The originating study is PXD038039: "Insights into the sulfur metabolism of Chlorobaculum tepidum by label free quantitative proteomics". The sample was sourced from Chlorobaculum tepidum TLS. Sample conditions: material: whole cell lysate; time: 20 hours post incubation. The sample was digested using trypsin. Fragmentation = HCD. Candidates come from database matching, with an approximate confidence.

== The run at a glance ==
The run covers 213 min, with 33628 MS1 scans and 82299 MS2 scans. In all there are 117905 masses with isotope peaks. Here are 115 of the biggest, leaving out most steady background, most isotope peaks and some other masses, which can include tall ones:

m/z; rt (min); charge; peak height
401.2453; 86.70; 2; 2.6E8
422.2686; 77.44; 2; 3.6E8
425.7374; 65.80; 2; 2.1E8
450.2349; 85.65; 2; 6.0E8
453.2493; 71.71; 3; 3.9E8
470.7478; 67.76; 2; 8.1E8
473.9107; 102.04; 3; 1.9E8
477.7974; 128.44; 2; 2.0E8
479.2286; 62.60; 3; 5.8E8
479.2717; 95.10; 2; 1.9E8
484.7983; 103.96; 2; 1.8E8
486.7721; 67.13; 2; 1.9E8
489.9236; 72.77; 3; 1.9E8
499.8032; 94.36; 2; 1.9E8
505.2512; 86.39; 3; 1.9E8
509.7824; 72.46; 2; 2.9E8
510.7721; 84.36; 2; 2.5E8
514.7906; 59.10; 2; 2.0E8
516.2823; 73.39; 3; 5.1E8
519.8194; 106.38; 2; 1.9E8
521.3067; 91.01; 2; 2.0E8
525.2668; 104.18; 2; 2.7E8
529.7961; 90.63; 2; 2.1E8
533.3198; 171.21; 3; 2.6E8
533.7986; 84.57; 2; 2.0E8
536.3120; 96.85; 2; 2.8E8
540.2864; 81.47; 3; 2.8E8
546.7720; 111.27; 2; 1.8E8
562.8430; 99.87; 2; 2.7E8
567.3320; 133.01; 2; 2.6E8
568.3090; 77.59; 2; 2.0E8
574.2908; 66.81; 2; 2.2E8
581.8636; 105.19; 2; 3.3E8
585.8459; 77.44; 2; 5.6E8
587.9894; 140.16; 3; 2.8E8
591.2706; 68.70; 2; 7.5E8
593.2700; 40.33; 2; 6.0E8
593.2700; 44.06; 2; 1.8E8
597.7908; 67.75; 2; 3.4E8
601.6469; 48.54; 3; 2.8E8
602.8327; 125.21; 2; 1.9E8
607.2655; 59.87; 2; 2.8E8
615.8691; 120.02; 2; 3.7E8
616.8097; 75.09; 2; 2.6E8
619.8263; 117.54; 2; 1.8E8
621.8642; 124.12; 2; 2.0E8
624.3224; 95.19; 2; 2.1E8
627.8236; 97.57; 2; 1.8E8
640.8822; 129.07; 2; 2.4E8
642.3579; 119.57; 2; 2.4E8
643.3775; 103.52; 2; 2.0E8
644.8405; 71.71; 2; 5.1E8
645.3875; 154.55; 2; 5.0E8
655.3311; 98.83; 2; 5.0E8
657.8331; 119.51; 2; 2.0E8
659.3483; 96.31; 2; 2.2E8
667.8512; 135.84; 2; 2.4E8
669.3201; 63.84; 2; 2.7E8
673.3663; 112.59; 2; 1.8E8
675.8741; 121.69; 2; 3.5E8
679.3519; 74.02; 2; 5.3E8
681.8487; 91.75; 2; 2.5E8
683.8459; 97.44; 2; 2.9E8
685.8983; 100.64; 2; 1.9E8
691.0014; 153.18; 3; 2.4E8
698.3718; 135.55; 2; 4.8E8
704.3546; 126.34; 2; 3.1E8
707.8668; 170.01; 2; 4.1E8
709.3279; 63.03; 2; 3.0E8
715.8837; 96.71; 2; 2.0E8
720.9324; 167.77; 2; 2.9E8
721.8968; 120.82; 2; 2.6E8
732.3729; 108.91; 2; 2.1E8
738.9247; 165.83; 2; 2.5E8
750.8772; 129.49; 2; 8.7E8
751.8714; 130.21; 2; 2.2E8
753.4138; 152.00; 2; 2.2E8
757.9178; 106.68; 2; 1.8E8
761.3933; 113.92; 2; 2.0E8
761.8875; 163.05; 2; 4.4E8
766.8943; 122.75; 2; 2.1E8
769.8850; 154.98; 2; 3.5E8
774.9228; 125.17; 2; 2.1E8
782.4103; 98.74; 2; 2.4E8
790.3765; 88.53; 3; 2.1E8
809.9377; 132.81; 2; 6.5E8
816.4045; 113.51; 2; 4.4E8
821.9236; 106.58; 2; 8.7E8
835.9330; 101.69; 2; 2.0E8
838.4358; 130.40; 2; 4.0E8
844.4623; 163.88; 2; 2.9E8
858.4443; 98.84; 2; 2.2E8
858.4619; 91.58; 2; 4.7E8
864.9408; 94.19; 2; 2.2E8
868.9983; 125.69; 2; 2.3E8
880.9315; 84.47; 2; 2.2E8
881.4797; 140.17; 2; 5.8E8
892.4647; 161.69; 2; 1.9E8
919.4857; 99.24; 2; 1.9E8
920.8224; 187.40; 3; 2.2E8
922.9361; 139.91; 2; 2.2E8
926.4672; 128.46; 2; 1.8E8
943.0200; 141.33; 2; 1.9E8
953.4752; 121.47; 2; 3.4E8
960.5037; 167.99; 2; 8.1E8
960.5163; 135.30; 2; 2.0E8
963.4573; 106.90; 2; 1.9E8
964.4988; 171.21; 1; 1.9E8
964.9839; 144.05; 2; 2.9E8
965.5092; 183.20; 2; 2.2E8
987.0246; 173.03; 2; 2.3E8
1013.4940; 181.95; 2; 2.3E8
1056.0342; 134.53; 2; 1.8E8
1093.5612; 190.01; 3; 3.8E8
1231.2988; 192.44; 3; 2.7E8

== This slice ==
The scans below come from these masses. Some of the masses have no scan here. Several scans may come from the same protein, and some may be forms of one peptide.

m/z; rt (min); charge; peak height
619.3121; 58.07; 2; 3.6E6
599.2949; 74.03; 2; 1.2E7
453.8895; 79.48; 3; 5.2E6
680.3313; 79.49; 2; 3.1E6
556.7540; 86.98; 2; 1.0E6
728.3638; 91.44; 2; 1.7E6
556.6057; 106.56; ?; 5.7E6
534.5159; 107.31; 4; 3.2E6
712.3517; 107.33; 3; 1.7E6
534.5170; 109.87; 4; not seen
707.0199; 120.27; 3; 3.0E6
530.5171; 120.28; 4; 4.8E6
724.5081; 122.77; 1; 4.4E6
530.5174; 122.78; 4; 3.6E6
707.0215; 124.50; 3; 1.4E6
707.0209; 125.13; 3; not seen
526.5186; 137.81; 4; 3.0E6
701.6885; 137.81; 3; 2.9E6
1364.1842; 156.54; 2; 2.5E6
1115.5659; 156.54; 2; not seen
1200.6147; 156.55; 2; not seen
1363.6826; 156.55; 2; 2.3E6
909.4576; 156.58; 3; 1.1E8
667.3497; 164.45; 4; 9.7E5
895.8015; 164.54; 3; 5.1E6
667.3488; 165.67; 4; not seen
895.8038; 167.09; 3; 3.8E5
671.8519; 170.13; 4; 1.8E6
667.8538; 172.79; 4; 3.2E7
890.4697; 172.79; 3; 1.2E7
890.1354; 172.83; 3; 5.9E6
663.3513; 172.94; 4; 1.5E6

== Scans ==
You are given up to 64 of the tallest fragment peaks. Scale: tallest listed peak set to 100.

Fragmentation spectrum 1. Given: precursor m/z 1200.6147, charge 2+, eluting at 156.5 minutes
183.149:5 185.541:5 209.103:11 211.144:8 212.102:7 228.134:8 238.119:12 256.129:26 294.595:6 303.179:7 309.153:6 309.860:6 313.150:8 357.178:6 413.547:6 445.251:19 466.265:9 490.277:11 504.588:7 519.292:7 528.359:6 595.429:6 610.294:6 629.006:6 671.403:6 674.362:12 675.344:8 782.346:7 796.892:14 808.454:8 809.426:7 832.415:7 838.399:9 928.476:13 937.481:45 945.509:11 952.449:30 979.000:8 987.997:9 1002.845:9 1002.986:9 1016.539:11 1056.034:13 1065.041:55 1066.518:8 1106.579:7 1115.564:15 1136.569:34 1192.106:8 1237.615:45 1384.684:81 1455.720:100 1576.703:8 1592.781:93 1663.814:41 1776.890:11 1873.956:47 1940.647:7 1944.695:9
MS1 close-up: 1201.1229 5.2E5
Annotation: y2 +QR 303.18, y4 +AA 445.25, y6 +TE 675.34, y7 +Y 838.40, y8 +N 952.45, y10 +AI 1136.57, y11 +T 1237.62, y12 +F 1384.68, y13 +A 1455.72, y14 +H 1592.78, y14++ 796.89, y15 +A 1663.81, y15++ 832.42, y16 +L 1776.89, y17 +P 1873.96, y17++ 937.48, y18++ +T 988.00, y20++ +PG 1065.04, y21++ +T 1115.56, b9 808.45, b10 +H 945.51, y17-H2O++ 928.48, y18-H2O++ 979.00, y20-H2O++ 1056.03, parent-NH3++ 1192.11, int PL-CO 183.15, int AH 209.10, int PL 211.14, int IN 228.13, int TPG-H2O 238.12, int TPG 256.13, int TPGT 357.18, int PGTPL 466.27, int PLAHA 490.28
Sequence: GITPGTPLAHAFTAINYTEAAQR
ID confidence: firm

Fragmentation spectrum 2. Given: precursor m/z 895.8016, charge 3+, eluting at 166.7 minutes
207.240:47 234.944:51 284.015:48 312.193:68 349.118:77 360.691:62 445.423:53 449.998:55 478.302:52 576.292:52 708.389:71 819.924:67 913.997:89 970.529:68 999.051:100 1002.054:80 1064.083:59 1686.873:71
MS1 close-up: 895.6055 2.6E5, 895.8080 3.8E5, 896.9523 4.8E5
Annotation: y4 478.30, y6 +TE 708.39, y17++ 914.00, y19++ +GL 999.05, int SM[+15.9949]N 349.12
Sequence: EPSM[+15.9949]NLGLGSAFGRPPHLVTEAFLK isolated at M+1
ID confidence: tentative

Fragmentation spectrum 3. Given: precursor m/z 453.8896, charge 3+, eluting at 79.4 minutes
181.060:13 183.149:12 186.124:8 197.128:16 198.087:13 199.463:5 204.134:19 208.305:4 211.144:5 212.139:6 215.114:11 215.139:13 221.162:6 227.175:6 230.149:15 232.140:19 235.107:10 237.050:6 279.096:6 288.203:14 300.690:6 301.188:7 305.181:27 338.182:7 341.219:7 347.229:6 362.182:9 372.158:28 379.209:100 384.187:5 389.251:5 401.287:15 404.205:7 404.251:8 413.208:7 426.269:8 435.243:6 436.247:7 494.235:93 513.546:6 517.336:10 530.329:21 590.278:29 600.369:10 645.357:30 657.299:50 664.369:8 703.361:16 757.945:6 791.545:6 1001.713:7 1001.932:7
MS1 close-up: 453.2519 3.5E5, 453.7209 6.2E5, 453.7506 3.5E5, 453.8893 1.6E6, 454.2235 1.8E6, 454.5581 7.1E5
Annotation: y2 +GR 232.14, y3 +F 379.21, y4 +D 494.24, y5 +Y 657.30, b2 +TK 230.15, b3 +A 301.19, b6 +SSD 590.28, b7 +L 703.36, y2-NH3 215.11, y3-NH3 362.18, b2-H2O 212.14, int YD 279.10
Sequence: TKASSDLYDFGR
ID confidence: firm

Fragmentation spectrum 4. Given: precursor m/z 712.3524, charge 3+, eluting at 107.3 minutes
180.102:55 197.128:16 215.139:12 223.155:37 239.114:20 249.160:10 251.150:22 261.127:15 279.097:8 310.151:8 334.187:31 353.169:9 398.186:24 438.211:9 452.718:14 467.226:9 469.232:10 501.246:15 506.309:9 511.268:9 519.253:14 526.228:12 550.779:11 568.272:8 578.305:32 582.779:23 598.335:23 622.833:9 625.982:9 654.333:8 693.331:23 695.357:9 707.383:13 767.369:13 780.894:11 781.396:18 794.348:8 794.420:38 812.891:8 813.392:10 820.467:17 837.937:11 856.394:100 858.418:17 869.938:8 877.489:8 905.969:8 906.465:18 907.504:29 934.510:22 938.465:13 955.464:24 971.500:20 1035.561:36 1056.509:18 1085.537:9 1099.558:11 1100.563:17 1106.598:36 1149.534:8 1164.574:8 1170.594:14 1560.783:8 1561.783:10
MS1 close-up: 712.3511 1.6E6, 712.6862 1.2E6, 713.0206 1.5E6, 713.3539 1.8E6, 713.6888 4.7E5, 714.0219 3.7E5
Annotation: y3 +YYR 501.25, y6 +M[+15.9949]PI 858.42, y7 +L 971.50, y8 +Q 1099.56, y9 +A 1170.59, y10++ +H 654.33, y13++ +TDT 812.89, b2 +LM[+15.9949] 261.13, b3 +H 398.19, b4 +I 511.27, b10++ 582.78, y6-CH4SO 794.42, y7-CH4SO 907.50, y8-CH4SO 1035.56, y9-CH4SO 1106.60, y13-CH4SO 1560.78, y13-CH4SO++ 780.89, b2-CH4SO 197.13, b3-CH4SO 334.19, y13-CH4SO++ isotope 781.40, y13++ isotope 813.39, y13-CH4SO isotope 1561.78
Sequence: LM[+15.9949]HITDTHAQLM[+15.9949]PIYYR
ID confidence: good
Probably mixed in: IGVVHGSGIGGM[+15.9949]TVYDQQFR (3+, m/z 713.02): b5 506.31, y4 578.31, y5 693.33, b8 707.38, b9 820.47, y6 856.39, b10 877.49, b11 934.51, y7 955.46, y8 1056.51

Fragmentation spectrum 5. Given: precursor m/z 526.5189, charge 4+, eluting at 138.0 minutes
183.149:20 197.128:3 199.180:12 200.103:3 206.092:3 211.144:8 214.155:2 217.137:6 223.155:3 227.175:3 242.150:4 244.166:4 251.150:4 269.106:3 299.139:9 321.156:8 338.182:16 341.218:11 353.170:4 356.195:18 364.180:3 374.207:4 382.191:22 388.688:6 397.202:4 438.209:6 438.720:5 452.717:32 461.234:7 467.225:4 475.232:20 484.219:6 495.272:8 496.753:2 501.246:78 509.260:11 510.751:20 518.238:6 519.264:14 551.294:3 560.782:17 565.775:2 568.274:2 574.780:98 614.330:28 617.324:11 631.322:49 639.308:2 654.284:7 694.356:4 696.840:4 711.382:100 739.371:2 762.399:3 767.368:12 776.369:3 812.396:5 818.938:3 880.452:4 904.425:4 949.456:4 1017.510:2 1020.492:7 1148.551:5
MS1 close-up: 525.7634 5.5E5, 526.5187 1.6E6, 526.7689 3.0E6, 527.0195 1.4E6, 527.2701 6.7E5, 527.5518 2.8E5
Annotation: y2 +YR 338.18, y3 +Y 501.25, y4 +I 614.33, y5 +P 711.38, y5++ 356.20, b3 +LMH 382.19, b4 +I 495.27, b7 +TDT 812.40, b8 +H 949.46, b8++ 475.23, b9 +A 1020.49, b9++ 510.75, b10 +Q 1148.55, b10++ 574.78, b11++ +L 631.32, b12++ +M 696.84, y2-NH3 321.16, y3-NH3 484.22, y5-NH3 694.36, b3-H2O 364.18, b10-H2O++ 565.78, a2 217.14, int PI-CO 183.15, int AQ 200.10, int PI 211.14, int QL-CO 214.16, int HI-CO 223.16, int QL 242.15, int HI 251.15, int MH 269.11, int PIY 374.21, int THAQ 438.21, int HITD 467.23
Sequence: LMHITDTHAQLMPIYYR
ID confidence: firm

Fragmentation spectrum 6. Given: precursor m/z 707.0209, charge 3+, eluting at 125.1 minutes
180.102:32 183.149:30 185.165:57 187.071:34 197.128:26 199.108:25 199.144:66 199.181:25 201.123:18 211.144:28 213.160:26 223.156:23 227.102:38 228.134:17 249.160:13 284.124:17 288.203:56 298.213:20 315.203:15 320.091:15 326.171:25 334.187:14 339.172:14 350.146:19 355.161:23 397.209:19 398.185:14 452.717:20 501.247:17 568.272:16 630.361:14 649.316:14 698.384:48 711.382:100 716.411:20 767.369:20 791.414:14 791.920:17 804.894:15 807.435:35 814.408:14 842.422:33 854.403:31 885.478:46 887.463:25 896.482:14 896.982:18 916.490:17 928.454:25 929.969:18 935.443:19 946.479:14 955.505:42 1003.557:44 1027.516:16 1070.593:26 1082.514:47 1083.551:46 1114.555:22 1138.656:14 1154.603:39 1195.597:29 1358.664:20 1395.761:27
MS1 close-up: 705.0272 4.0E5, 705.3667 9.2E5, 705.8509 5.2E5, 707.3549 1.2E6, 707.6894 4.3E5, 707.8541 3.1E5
Compared with scan 4, the neutral mass is about 15.99 Da lighter. Shared peaks include scan 4's b3 and y3. Shifted by that mass, divided by the ion's charge: scan 4's y6 to 842.42, y7 to 955.51, y9 to 1154.60, y13++ to 804.89.
Annotation: y3 +YYR 501.25, y5 +PI 711.38, y6 +M 842.42, y7 +L 955.51, y9 +AQ 1154.60, y13++ 804.89, y15++ +HI 929.97, b3 +LM[+15.9949]H 398.19, b2-CH4SO 197.13, b3-CH4SO 334.19
Sequence: LM[+15.9949]HITDTHAQLMPIYYR
ID confidence: firm

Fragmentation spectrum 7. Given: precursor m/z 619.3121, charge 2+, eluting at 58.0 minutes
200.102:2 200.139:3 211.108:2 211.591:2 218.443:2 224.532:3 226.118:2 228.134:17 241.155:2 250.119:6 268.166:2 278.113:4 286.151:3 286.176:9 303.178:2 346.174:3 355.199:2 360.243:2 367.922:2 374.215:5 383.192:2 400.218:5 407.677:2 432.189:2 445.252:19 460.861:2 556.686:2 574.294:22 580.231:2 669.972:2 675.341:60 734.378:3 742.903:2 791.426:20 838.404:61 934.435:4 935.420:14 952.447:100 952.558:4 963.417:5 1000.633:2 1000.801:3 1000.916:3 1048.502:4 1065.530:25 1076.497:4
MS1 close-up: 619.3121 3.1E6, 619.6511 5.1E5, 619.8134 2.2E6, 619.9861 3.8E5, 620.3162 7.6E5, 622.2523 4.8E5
Relative to scan 1, the neutral mass is about 1162.61 Da lighter. Shared peaks include that scan's y2, y4, y6, y7 and y8.
Annotation: y2 +QR 303.18, y3 +A 374.22, y4 +A 445.25, y5 +E 574.29, y6 +T 675.34, y7 +Y 838.40, y8 +N 952.45, y9 +I 1065.53, b3 +TAI 286.18, b4 +N 400.22, y2-NH3 286.15, y8-H2O 934.44, y8-NH3 935.42, y9-NH3 1048.50, b3-H2O 268.17, b4-NH3 383.19, int AQ 200.10, int IN-CO 200.14, int IN 228.13, int NY-CO 250.12, int NY 278.11
Sequence: TAINYTEAAQR
ID confidence: firm

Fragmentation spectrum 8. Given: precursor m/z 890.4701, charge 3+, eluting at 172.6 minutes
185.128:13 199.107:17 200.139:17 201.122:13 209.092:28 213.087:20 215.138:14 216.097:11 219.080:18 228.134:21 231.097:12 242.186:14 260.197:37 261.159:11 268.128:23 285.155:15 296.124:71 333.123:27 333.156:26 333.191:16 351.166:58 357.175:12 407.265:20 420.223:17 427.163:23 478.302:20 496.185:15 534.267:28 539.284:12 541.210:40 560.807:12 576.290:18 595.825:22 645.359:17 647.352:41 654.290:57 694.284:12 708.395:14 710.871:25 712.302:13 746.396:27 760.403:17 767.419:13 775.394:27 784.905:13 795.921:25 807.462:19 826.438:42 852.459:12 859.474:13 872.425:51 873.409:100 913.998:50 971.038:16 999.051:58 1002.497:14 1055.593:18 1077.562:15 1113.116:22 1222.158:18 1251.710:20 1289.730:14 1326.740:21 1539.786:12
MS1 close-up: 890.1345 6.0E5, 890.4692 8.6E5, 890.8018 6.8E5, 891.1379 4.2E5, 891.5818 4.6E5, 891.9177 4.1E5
Annotation: y2 +LK 260.20, y3 +F 407.27, y4 +A 478.30, y6 +TE 708.40, y7 +V 807.46, y11 1251.71, y17++ 914.00, y19++ +GL 999.05, y20++ +L 1055.59, y2-H2O 242.19, b2-H2O 209.09, b3-H2O 296.12, b4-H2O 427.16, b5-H2O 541.21, b6-H2O 654.29, b7-NH3 712.30, a2 199.11, int GSA 216.10, int GLG 228.13, int NLG 285.16, int SMN 333.12
Sequence: EPSMNLGLGSAFGRPPHLVTEAFLK isolated at M+1
ID confidence: good

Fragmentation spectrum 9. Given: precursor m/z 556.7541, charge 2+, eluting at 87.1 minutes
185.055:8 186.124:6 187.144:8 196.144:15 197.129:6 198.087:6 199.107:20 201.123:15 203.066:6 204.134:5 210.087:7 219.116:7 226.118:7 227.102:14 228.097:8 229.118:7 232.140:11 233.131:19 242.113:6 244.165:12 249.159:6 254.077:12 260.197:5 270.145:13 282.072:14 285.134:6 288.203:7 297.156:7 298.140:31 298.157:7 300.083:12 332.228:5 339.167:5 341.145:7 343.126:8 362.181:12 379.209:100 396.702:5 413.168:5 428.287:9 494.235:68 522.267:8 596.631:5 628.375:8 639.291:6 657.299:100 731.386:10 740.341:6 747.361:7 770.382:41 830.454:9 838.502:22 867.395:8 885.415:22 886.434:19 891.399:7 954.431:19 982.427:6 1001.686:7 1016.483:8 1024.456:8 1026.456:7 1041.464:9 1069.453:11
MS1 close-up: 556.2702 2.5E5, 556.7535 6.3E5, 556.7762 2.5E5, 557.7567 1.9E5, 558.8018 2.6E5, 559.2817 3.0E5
Relative to scan 3, this peptide measures about 247.15 Da lighter. Recurring here: that scan's y2, y3, y4 and y5. Moved by the same mass: that scan's b6 to 343.13 (b4 here).
Annotation: y2 +GR 232.14, y3 +F 379.21, y4 +D 494.24, y5 +Y 657.30, y6 +L 770.38, y7 +D 885.42, y8 +S[-18.0106] 954.43, y9 +S 1041.46, b3 +ASS[-18.0106] 228.10, b4 +D 343.13, y3-NH3 362.18, y5-H2O 639.29, y7-H2O 867.40, b3-H2O 210.09, int S[-18.0106]D 185.06, int DL-CO 201.12, int DL 229.12, int S[-18.0106]DL 298.14
Sequence: ASS[-18.0106]DLYDFGR
ID confidence: fair
Alternative assignments: ASSD[-18.0106]LYDFGR [speculative]; AS[-18.0106]SDLYDFGR [speculative]
The doubt is over which residue is modified.

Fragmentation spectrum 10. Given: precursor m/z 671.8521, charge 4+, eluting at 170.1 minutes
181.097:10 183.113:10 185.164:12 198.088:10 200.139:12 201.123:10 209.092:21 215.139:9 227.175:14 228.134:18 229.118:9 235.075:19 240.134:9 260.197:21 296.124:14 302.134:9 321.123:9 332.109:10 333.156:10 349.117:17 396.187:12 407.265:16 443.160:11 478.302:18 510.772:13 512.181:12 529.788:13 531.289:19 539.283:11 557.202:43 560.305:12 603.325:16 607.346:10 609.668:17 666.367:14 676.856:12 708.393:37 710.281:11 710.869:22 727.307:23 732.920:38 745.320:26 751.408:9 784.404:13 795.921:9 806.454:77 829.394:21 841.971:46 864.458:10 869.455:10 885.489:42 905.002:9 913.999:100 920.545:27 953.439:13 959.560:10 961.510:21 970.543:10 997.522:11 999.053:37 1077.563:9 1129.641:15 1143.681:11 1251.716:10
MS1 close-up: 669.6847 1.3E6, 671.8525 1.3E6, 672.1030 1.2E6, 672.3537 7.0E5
Annotation: y2 +LK 260.20, y3 +F 407.27, y4 +A 478.30, y5 +E 607.35, y6 +T 708.39, y8 +LV 920.55, y11 +PPH 1251.72, y13++ +GR 732.92, y14++ +F 806.45, y15++ +A 841.97, y16++ +S 885.49, y17++ +G 914.00, y17+++ 609.67, y18++ +L 970.54, y19++ +G 999.05, y19+++ 666.37, b7 745.32, y17-H2O++ 905.00, b2-H2O 209.09, b3-H2O 296.12, b4-H2O 443.16, b5-H2O 557.20, b7-H2O 727.31, int VT-H2O 183.11, int NL-CO 200.14, int VT 201.12, int NL 228.13, int SM[+15.9949] 235.08, int TEA 302.13, int SM[+15.9949]N 349.12
Sequence: EPSM[+15.9949]NLGLGSAFGRPPHLVTEAFLK
ID confidence: firm
Probably mixed in: FMLHYNFPPFSVGEIGR (3+, m/z 671.00): y5 531.29, y8 864.46, b7 953.44, y9 961.51

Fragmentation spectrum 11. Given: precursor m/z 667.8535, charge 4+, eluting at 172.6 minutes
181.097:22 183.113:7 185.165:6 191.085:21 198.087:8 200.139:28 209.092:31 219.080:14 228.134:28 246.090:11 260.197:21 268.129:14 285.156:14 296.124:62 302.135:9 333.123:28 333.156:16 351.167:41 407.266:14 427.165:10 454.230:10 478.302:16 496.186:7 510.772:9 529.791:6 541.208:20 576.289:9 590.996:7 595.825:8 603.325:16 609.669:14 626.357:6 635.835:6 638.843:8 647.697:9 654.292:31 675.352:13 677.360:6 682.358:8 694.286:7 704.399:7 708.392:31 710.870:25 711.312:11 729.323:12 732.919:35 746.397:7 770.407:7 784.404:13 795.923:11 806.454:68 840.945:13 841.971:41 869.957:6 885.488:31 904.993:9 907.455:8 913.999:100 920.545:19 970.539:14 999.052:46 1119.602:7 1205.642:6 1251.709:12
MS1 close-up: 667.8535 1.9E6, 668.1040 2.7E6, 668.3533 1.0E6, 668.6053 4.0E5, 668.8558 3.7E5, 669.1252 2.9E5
Compared with scan 10, the neutral mass is about 15.99 Da lighter. Recurring here: scan 10's y13++, y14++, y15++, y16++, y17++, y17+++, y18++ and y19++. Shifted by that mass: that scan's b7 to 729.32.
Annotation: y2 +LK 260.20, y3 +F 407.27, y4 +A 478.30, y6 +TE 708.39, y8 +LV 920.55, y11 +PPH 1251.71, y11++ 626.36, y13++ +GR 732.92, y14++ +F 806.45, y15++ +A 841.97, y16++ +S 885.49, y17++ +G 914.00, y17+++ 609.67, y18++ +L 970.54, y19++ +G 999.05, b7 729.32, y17-H2O++ 904.99, b2-H2O 209.09, b3-H2O 296.12, b4-H2O 427.17, b5-H2O 541.21, b6-H2O 654.29, b7-H2O 711.31, int SM-CO 191.09, int NL-CO 200.14, int SM 219.08, int NL 228.13, int MN 246.09, int NLG 285.16, int TEA 302.14, int SMN 333.12, int PHLVTE 677.36
Sequence: EPSMNLGLGSAFGRPPHLVTEAFLK
ID confidence: firm

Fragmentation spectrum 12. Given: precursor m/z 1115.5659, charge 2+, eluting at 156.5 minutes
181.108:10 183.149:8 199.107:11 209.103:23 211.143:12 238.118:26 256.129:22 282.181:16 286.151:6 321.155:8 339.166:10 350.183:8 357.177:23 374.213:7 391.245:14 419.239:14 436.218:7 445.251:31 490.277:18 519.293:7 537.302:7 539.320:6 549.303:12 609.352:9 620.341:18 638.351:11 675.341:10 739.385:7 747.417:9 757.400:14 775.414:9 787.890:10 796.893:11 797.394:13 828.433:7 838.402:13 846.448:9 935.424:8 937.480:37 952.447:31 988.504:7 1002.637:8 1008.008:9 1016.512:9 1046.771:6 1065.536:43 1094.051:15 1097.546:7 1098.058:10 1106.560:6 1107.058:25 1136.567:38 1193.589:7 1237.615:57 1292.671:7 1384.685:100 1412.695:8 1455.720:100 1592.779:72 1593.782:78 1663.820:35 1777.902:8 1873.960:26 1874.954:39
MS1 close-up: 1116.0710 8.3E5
Compared with scan 1, this peptide measures about 170.10 Da lighter. Recurring here: that scan's y11, y12, y13, y14, y14++, y15, y17 and y17++. Moved by the same mass: scan 1's b9 to 638.35 (b7 here), b10 to 775.41 (b8 here).
Annotation: y3 +AQR 374.21, y4 +A 445.25, y6 +TE 675.34, y7 +Y 838.40, y8 +N 952.45, y9 +I 1065.54, y10 +A 1136.57, y11 +T 1237.62, y12 +F 1384.69, y13 +A 1455.72, y14 +H 1592.78, y14++ 796.89, y15 +A 1663.82, y17 +PL 1873.96, y17++ 937.48, y19++ +GT 1016.51, b2 +TP 199.11, b3 +G 256.13, b4 +T 357.18, b7 +PLA 638.35, b8 +H 775.41, b9 +A 846.45, y2-NH3 286.15, y8-NH3 935.42, y14-H2O++ 787.89, y19-NH3++ 1008.01, b3-H2O 238.12, b4-H2O 339.17, b5-H2O 436.22, b6-H2O 549.30, b7-H2O 620.34, b8-H2O 757.40, b9-H2O 828.43, a8 747.42, parent-H2O++ 1106.56, parent-NH3++ 1107.06, int AH-CO 181.11, int PL-CO 183.15, int AH 209.10, int PL 211.14, int PLA 282.18, int PLAH 419.24, int PLAHA 490.28, int PGTPLA 537.30, y14++ isotope 797.39, y14 isotope 1593.78, y17 isotope 1874.95
Sequence: TPGTPLAHAFTAINYTEAAQR
ID confidence: firm

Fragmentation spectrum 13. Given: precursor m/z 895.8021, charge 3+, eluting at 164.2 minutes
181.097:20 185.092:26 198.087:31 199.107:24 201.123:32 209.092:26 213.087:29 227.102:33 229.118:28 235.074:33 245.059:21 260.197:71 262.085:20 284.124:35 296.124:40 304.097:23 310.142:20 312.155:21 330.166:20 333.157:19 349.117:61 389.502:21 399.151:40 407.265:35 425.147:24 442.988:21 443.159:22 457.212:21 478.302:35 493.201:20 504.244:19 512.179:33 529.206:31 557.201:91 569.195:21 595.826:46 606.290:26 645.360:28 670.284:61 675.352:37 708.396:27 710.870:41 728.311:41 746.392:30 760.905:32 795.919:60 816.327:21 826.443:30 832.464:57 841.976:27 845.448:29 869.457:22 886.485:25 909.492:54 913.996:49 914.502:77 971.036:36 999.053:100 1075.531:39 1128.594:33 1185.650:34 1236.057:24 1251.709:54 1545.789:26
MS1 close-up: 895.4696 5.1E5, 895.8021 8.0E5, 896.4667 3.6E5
Annotation: y2 +LK 260.20, y3 +F 407.27, y4 +A 478.30, y6 +TE 708.40, y11 1251.71, y15++ 841.98, y17++ +GS 914.00, y19++ +GL 999.05, b2 +EP 227.10, b2-H2O 209.09, b3-H2O 296.12, b4-H2O 443.16, b5-H2O 557.20, b6-H2O 670.28, a2 199.11, int VTE-H2O 312.16, int VTE 330.17, int SM[+15.9949]N 349.12, y17++ isotope 914.50
Sequence: EPSM[+15.9949]NLGLGSAFGRPPHLVTEAFLK isolated at M+1
ID confidence: good

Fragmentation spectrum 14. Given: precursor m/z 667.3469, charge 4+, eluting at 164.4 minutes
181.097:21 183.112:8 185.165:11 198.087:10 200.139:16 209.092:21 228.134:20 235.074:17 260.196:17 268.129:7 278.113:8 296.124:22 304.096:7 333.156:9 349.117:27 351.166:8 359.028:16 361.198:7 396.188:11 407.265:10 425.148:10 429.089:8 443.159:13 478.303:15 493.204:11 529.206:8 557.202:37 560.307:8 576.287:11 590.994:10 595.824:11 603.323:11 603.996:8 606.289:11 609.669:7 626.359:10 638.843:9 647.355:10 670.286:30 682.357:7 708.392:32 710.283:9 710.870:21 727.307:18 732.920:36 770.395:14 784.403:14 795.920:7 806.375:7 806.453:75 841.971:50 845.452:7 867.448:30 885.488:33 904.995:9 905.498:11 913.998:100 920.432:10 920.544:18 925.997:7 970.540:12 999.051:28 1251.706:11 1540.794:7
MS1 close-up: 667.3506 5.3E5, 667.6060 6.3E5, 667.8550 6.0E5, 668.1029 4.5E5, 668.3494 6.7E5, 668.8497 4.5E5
Relative to scan 10, this peptide measures about 18.02 Da lighter. Shared peaks include that scan's y13++, y14++, y15++, y16++, y17++, y17+++, y18++ and y19++. Moved by the same mass: that scan's b7 to 727.31.
Annotation: y2 +LK 260.20, y3 +F 407.27, y4 +A 478.30, y6 +TE 708.39, y8 +LV 920.54, y11 +PPH 1251.71, y11++ 626.36, y13++ +GR 732.92, y14++ +F 806.45, y15++ +A 841.97, y16++ +S 885.49, y17++ +G 914.00, y17+++ 609.67, y18++ +L 970.54, y19++ +G 999.05, b2 +[-18.0106]-EP 209.09, b3 +S 296.12, b4 +M[+15.9949] 443.16, b5 +N 557.20, b6 +L 670.29, b7 +G 727.31, y17-H2O++ 905.00, b3-H2O 278.11, b4-H2O 425.15, b5-CH4SO 493.20, b6-CH4SO 606.29, b7-NH3 710.28, a2 181.10, a3 268.13, a5 529.21, int NL-CO 200.14, int NL 228.13, int SM[+15.9949] 235.07, int SM[+15.9949]N 349.12, int FGR 361.20, y17-H2O++ isotope 905.50
Sequence: [-18.0106]-EPSM[+15.9949]NLGLGSAFGRPPHLVTEAFLK
ID confidence: fair

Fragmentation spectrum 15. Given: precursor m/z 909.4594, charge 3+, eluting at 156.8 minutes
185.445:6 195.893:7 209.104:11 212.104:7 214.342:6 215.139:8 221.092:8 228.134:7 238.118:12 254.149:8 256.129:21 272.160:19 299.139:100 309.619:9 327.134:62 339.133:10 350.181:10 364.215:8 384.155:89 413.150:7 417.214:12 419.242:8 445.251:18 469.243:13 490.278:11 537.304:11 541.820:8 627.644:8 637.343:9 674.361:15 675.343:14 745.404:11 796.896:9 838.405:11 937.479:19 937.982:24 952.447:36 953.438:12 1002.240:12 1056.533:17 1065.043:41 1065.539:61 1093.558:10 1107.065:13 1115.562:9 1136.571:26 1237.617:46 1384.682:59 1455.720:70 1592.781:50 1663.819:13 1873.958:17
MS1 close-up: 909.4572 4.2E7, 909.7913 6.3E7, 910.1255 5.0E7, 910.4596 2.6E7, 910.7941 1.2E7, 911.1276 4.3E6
Compared with scan 1, this peptide measures about 326.14 Da heavier. The peaks in common include that scan's y13, y14, y14++, y15, y17, y17++, y20++ and y21++.
Annotation: y4 445.25, y6 +TE 675.34, y7 +Y 838.41, y8 +N 952.45, y9 +I 1065.54, y10 +A 1136.57, y11 +T 1237.62, y12 +F 1384.68, y13 +A 1455.72, y14 +H 1592.78, y14++ 796.90, y15 +A 1663.82, y17 +PL 1873.96, y17++ 937.48, y20++ +PGT 1065.04, y21++ +T 1115.56, b2 +YY 327.13, b3 +G 384.16, y20-NH3++ 1056.53, a2 299.14, int AH 209.10, int IT 215.14, int YG 221.09, int IN 228.13, int TPG-H2O 238.12, int GIT-H2O 254.15, int TPG 256.13, int GIT 272.16, int PLAH 419.24, int PLAHA 490.28, int PGTPLA 537.30, int PLAHAF 637.34, y17++ isotope 937.98
Sequence: YYGITPGTPLAHAFTAINYTEAAQR
ID confidence: firm

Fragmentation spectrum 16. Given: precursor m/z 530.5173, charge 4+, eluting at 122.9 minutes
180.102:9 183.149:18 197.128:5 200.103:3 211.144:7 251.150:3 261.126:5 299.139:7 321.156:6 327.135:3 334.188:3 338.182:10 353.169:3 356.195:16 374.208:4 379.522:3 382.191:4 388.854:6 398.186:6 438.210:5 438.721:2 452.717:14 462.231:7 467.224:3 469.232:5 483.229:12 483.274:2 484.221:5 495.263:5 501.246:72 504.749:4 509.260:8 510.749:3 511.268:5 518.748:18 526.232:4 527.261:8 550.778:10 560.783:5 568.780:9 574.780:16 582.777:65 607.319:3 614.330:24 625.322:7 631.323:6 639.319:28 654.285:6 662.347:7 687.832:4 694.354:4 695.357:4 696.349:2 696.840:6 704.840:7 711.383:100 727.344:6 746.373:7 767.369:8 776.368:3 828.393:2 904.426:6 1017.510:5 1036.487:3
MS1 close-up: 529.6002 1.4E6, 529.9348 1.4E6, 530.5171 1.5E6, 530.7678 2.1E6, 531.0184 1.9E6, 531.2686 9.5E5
The same neutral mass as scan 6, at another charge, but 2 min earlier. Shared peaks include that scan's b3, y3 and y5.
Annotation: y2 +YR 338.18, y3 +Y 501.25, y4 +I 614.33, y5 +P 711.38, y5++ 356.20, b2 +LM[+15.9949] 261.13, b3 +H 398.19, b4 +I 511.27, b6 +TD 727.34, b7 +T 828.39, b8++ +H 483.23, b9 +A 1036.49, b9++ 518.75, b10++ +Q 582.78, b10+++ 388.85, b11++ +L 639.32, b12++ +M 704.84, y2-NH3 321.16, y3-NH3 484.22, y5-NH3 694.35, b2-CH4SO 197.13, b3-CH4SO 334.19, a4 483.27, int PI-CO 183.15, int AQ 200.10, int PI 211.14, int HI 251.15, int YY-CO 299.14, int YY 327.14, int PIY 374.21, int THAQ 438.21, int HITD 467.22
Sequence: LM[+15.9949]HITDTHAQLMPIYYR
ID confidence: firm

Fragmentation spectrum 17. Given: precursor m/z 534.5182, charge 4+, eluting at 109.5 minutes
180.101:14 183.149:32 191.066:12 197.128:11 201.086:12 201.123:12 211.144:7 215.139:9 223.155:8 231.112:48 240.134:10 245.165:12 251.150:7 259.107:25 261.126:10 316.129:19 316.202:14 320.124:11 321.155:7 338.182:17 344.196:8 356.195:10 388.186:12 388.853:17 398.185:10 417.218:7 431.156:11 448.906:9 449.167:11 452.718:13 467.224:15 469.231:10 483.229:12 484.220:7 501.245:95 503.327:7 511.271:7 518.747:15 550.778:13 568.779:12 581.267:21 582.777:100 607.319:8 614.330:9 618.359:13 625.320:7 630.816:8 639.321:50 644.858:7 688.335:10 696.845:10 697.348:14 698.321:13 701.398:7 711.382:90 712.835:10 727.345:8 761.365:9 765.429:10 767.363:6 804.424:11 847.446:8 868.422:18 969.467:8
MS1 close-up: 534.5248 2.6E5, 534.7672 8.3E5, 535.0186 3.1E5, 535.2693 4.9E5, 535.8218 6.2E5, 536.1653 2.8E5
The same neutral mass as scan 4, in a different charge state, but 2 min later. The peaks in common include that scan's b2, b3, b4, b10++ and y3.
Annotation: y2 +YR 338.18, y3 +Y 501.25, y4 +I 614.33, y5 +P 711.38, y5++ 356.20, b2 +LM[+15.9949] 261.13, b3 +H 398.19, b4 +I 511.27, b6 +TD 727.35, b8++ +TH 483.23, b9++ +A 518.75, b10++ +Q 582.78, b10+++ 388.85, b11++ +L 639.32, b12++ +M[+15.9949] 712.84, b13++ +P 761.37, y2-NH3 321.16, y3-NH3 484.22, b2-CH4SO 197.13, int PI-CO 183.15, int PI 211.14, int IT 215.14, int HI-CO 223.16, int HI 251.15, int HITD 467.22
Sequence: LM[+15.9949]HITDTHAQLM[+15.9949]PIYYR
ID confidence: firm

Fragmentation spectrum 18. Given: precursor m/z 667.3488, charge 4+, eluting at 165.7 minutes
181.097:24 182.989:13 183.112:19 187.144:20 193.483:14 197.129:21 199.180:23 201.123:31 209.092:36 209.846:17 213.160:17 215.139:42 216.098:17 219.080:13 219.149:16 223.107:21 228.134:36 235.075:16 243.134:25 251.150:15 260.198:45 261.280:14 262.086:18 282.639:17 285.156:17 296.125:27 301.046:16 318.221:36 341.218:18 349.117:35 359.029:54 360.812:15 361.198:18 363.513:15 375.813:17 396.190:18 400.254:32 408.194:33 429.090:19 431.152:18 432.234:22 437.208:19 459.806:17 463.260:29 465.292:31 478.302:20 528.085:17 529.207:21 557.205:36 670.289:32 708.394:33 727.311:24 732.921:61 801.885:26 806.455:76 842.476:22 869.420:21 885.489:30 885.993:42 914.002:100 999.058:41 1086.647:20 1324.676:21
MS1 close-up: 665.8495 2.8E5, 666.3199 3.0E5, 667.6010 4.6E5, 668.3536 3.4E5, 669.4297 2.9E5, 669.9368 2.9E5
Against scan 10, this peptide measures about 18.01 Da lighter. Recurring here: scan 10's y2, y4, y6, y13++, y14++, y16++, y17++ and y19++. Moved by the same mass: that scan's b7 to 727.31.
Annotation: y2 +LK 260.20, y4 +AF 478.30, y6 +TE 708.39, y13++ 732.92, y14++ +F 806.46, y16++ +SA 885.49, y17++ +G 914.00, y19++ +GL 999.06, b2 +[-18.0106]-EP 209.09, b3 +S 296.13, b5 +M[+15.9949]N 557.21, b6 +L 670.29, b7 +G 727.31, a2 181.10, a5 529.21, int GSA 216.10, int GLG 228.13, int NLG 285.16, int LGLG 341.22, int SM[+15.9949]N 349.12, int FGR 361.20, int AFGR 432.23, y16++ isotope 885.99
Sequence: [-18.0106]-EPSM[+15.9949]NLGLGSAFGRPPHLVTEAFLK
ID confidence: fair

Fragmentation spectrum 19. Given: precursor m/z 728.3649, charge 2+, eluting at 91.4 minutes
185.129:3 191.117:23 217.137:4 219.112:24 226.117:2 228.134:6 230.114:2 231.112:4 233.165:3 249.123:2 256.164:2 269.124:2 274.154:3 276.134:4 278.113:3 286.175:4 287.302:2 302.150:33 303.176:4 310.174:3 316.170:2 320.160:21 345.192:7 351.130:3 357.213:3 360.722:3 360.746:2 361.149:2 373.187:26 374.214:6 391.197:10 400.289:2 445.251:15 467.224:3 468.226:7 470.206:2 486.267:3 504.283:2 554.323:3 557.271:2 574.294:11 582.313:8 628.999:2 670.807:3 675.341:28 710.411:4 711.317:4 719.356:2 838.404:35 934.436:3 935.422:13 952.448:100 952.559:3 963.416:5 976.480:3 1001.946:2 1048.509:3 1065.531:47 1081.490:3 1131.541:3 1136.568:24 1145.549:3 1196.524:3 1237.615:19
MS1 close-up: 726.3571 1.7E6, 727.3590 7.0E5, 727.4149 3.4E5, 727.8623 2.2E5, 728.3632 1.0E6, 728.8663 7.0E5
Against scan 7, this peptide measures about 218.11 Da heavier. The peaks in common include scan 7's y2, y3, y4, y5, y6, y7, y8 and y9. Moved by the same mass: scan 7's b3 to 504.28 (b5 here).
Annotation: y2 +QR 303.18, y3 +A 374.21, y4 +A 445.25, y5 +E 574.29, y6 +T 675.34, y7 +Y 838.40, y8 +N 952.45, y9 +I 1065.53, y10 +A 1136.57, y11 +T 1237.62, b2 +AF 219.11, b3 +T 320.16, b4 +A 391.20, b5 +I 504.28, y5-NH3 557.27, y8-H2O 934.44, y8-NH3 935.42, y9-NH3 1048.51, b3-H2O 302.15, b4-H2O 373.19, b5-H2O 486.27, a2 191.12, parent-H2O++ 719.36, int AI 185.13, int IN 228.13, int FT-H2O 231.11, int FT 249.12, int NY 278.11, int TAI 286.18
Sequence: AFTAINYTEAAQR
ID confidence: firm

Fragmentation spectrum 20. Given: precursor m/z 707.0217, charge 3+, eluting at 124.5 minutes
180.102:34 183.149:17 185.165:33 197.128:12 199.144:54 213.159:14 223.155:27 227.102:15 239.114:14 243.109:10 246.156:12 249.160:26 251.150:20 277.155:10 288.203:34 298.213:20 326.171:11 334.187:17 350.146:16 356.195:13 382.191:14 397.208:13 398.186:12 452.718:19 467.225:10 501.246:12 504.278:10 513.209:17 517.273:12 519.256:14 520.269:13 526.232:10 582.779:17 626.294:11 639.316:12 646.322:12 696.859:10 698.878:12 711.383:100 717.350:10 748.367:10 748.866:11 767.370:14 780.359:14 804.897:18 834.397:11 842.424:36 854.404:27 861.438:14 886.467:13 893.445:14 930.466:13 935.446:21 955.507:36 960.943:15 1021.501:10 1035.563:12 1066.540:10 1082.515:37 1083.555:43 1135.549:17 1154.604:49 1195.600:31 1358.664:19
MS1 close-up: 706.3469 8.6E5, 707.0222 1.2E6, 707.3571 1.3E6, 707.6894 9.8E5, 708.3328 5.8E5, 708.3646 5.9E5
The same precursor as scan 6. Recurring here: that scan's b3, y3, y5, y6, y7, y9 and y13++.
Annotation: y3 +YYR 501.25, y5 +PI 711.38, y5++ 356.20, y6 +M 842.42, y7 +L 955.51, y9 +AQ 1154.60, y11++ +TH 696.86, y13++ +TD 804.90, y14++ +I 861.44, b3 +LM[+15.9949]H 398.19, b10++ 582.78, b11++ +L 639.32, y8-NH3 1066.54, b2-CH4SO 197.13, b3-CH4SO 334.19, int HITD 467.23
Sequence: LM[+15.9949]HITDTHAQLMPIYYR
ID confidence: firm

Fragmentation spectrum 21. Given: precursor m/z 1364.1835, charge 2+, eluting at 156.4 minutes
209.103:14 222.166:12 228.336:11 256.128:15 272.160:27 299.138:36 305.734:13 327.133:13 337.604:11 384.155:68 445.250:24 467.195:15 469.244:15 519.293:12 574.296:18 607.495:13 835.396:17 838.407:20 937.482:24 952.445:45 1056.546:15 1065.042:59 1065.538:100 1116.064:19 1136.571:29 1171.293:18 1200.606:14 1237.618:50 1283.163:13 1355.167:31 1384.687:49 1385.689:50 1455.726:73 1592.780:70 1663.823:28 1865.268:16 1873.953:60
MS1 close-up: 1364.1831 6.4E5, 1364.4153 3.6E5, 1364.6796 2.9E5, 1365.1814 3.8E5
Annotation: y4 445.25, y5 +E 574.30, y7 +YT 838.41, y8 +N 952.45, y9 +I 1065.54, y10 +A 1136.57, y11 +T 1237.62, y12 +F 1384.69, y13 +A 1455.73, y14 +H 1592.78, y15 +A 1663.82, y17 +PL 1873.95, y17++ 937.48, y20++ +PGT 1065.04, y23++ +GIT 1200.61, b2 +YY 327.13, b3 +G 384.16, b8-H2O 835.40, a2 299.14, parent-NH3++ 1355.17, int AH 209.10, int TPG 256.13, int GIT 272.16, y12 isotope 1385.69
Sequence: YYGITPGTPLAHAFTAINYTEAAQR isolated at M+1
ID confidence: firm

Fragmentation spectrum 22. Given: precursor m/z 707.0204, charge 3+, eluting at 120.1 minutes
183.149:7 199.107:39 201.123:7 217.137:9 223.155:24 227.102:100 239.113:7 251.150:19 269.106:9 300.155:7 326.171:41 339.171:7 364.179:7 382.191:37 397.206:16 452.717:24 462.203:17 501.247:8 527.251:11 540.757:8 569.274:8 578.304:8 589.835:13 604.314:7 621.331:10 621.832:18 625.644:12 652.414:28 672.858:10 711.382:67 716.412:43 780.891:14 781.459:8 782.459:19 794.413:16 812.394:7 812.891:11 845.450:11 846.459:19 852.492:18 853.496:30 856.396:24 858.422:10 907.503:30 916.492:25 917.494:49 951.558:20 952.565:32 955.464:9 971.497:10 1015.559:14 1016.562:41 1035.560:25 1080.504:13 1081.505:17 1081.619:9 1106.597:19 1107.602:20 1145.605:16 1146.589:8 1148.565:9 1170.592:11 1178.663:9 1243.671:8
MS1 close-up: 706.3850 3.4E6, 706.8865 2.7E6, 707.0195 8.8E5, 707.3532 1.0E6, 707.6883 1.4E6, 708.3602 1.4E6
Against scan 4, the neutral mass is about 16.00 Da lighter. Shared peaks include scan 4's y3, y6, y7, y9 and y13++. Shifted by that mass: scan 4's b3 to 382.19.
Annotation: y3 +YYR 501.25, y5 +PI 711.38, y6 +M[+15.9949] 858.42, y7 +L 971.50, y9 +AQ 1170.59, y13++ 812.89, y15+++ +HI 625.64, b3 +LMH 382.19, b7 812.39, b10 +HAQ 1148.57, y7-CH4SO 907.50, y8-CH4SO 1035.56, y9-CH4SO 1106.60, y13-CH4SO++ 780.89, b3-H2O 364.18, b5-H2O 578.30, a2 217.14, y9-CH4SO isotope 1107.60
Sequence: LMHITDTHAQLM[+15.9949]PIYYR
ID confidence: firm
Probably mixed in: GIPEVAEPIM[+15.9949]IAR (2+, m/z 706.39): b4 397.21, y6 716.41, y7 845.45, y8 916.49, y9 1015.56

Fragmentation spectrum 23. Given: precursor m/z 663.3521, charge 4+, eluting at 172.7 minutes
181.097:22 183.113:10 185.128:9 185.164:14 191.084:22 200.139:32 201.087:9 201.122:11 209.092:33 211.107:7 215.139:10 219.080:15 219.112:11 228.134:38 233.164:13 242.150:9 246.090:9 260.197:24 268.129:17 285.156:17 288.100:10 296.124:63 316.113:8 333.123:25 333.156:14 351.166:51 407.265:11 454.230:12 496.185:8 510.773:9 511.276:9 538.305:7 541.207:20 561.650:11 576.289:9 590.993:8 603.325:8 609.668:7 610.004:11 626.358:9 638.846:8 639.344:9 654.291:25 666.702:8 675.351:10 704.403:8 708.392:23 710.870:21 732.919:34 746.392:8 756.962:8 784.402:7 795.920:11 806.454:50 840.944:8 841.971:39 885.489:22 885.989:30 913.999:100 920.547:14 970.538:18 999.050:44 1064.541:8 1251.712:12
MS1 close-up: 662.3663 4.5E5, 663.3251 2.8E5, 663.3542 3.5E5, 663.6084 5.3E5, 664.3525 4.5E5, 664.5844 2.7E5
Relative to scan 11, this peptide measures about 18.01 Da lighter. Recurring here: scan 11's y13++, y14++, y15++, y16++, y17++, y17+++, y18++ and y19++.
Annotation: y2 +LK 260.20, y3 +F 407.27, y6 +TEA 708.39, y8 +LV 920.55, y11 +PPH 1251.71, y11++ 626.36, y12++ +R 704.40, y13++ +G 732.92, y14++ +F 806.45, y15++ +A 841.97, y15+++ 561.65, y16++ +S 885.49, y17++ +G 914.00, y17+++ 609.67, y18++ +L 970.54, y19++ +G 999.05, b2 +[-18.0106]-EP 209.09, b3 +S 296.12, b5 +MN 541.21, b6 +L 654.29, b2-H2O 191.08, a2 181.10, a3 268.13, int VT-H2O 183.11, int NL-CO 200.14, int EA 201.09, int VT 201.12, int SM 219.08, int AF 219.11, int NL 228.13, int MN 246.09, int NLG 285.16, int SMN 333.12, y17+++ isotope 610.00, y16++ isotope 885.99
Sequence: [-18.0106]-EPSMNLGLGSAFGRPPHLVTEAFLK
ID confidence: fair

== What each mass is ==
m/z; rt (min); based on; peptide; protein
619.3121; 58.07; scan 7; TAINYTEAAQR; soxB
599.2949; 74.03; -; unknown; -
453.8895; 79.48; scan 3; TKASSDLYDFGR; soxB
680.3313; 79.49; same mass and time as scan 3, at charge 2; TKASSDLYDFGR; soxB
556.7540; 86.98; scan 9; ASS[-18.0106]DLYDFGR (site uncertain); soxB
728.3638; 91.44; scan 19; AFTAINYTEAAQR; soxB
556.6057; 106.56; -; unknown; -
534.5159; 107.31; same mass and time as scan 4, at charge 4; LM[+15.9949]HITDTHAQLM[+15.9949]PIYYR; soxB
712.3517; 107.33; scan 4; LM[+15.9949]HITDTHAQLM[+15.9949]PIYYR; soxB
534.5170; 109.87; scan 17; LM[+15.9949]HITDTHAQLM[+15.9949]PIYYR; soxB
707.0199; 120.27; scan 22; LMHITDTHAQLM[+15.9949]PIYYR; soxB
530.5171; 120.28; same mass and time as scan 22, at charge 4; LMHITDTHAQLM[+15.9949]PIYYR; soxB
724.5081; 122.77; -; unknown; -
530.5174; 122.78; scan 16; LM[+15.9949]HITDTHAQLMPIYYR; soxB
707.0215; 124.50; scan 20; LM[+15.9949]HITDTHAQLMPIYYR; soxB
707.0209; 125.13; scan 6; LM[+15.9949]HITDTHAQLMPIYYR; soxB
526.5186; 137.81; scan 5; LMHITDTHAQLMPIYYR; soxB
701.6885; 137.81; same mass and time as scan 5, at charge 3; LMHITDTHAQLMPIYYR; soxB
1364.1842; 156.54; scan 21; YYGITPGTPLAHAFTAINYTEAAQR isolated at M+1; soxB
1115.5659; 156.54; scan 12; TPGTPLAHAFTAINYTEAAQR; soxB
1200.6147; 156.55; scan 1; GITPGTPLAHAFTAINYTEAAQR; soxB
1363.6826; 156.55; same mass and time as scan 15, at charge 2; YYGITPGTPLAHAFTAINYTEAAQR; soxB
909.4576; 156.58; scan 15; YYGITPGTPLAHAFTAINYTEAAQR; soxB
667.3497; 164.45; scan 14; [-18.0106]-EPSM[+15.9949]NLGLGSAFGRPPHLVTEAFLK (uncertain); soxB, if the peptide is right
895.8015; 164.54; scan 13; EPSM[+15.9949]NLGLGSAFGRPPHLVTEAFLK isolated at M+1; soxB
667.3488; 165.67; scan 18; [-18.0106]-EPSM[+15.9949]NLGLGSAFGRPPHLVTEAFLK (uncertain); soxB, if the peptide is right
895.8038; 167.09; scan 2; EPSM[+15.9949]NLGLGSAFGRPPHLVTEAFLK isolated at M+1 (uncertain); soxB, if the peptide is right
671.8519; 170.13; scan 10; EPSM[+15.9949]NLGLGSAFGRPPHLVTEAFLK; soxB
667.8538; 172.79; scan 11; EPSMNLGLGSAFGRPPHLVTEAFLK; soxB
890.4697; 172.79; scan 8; EPSMNLGLGSAFGRPPHLVTEAFLK isolated at M+1; soxB
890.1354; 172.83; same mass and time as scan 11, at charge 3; EPSMNLGLGSAFGRPPHLVTEAFLK; soxB
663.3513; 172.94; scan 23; [-18.0106]-EPSMNLGLGSAFGRPPHLVTEAFLK (uncertain); soxB, if the peptide is right

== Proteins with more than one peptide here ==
- Scans 1, 3, 4, 5, 6, 7, 8, 9, 10, 11, 12, 13, 15, 16, 17, 19, 20, 21 and 22: 9 peptides of Sulfur oxidation protein SoxB (soxB, Q8KDM5). These scans cover residues 60-71 and 77-143 of its 616 residues. Scans 2, 14, 18 and 23 may belong here too.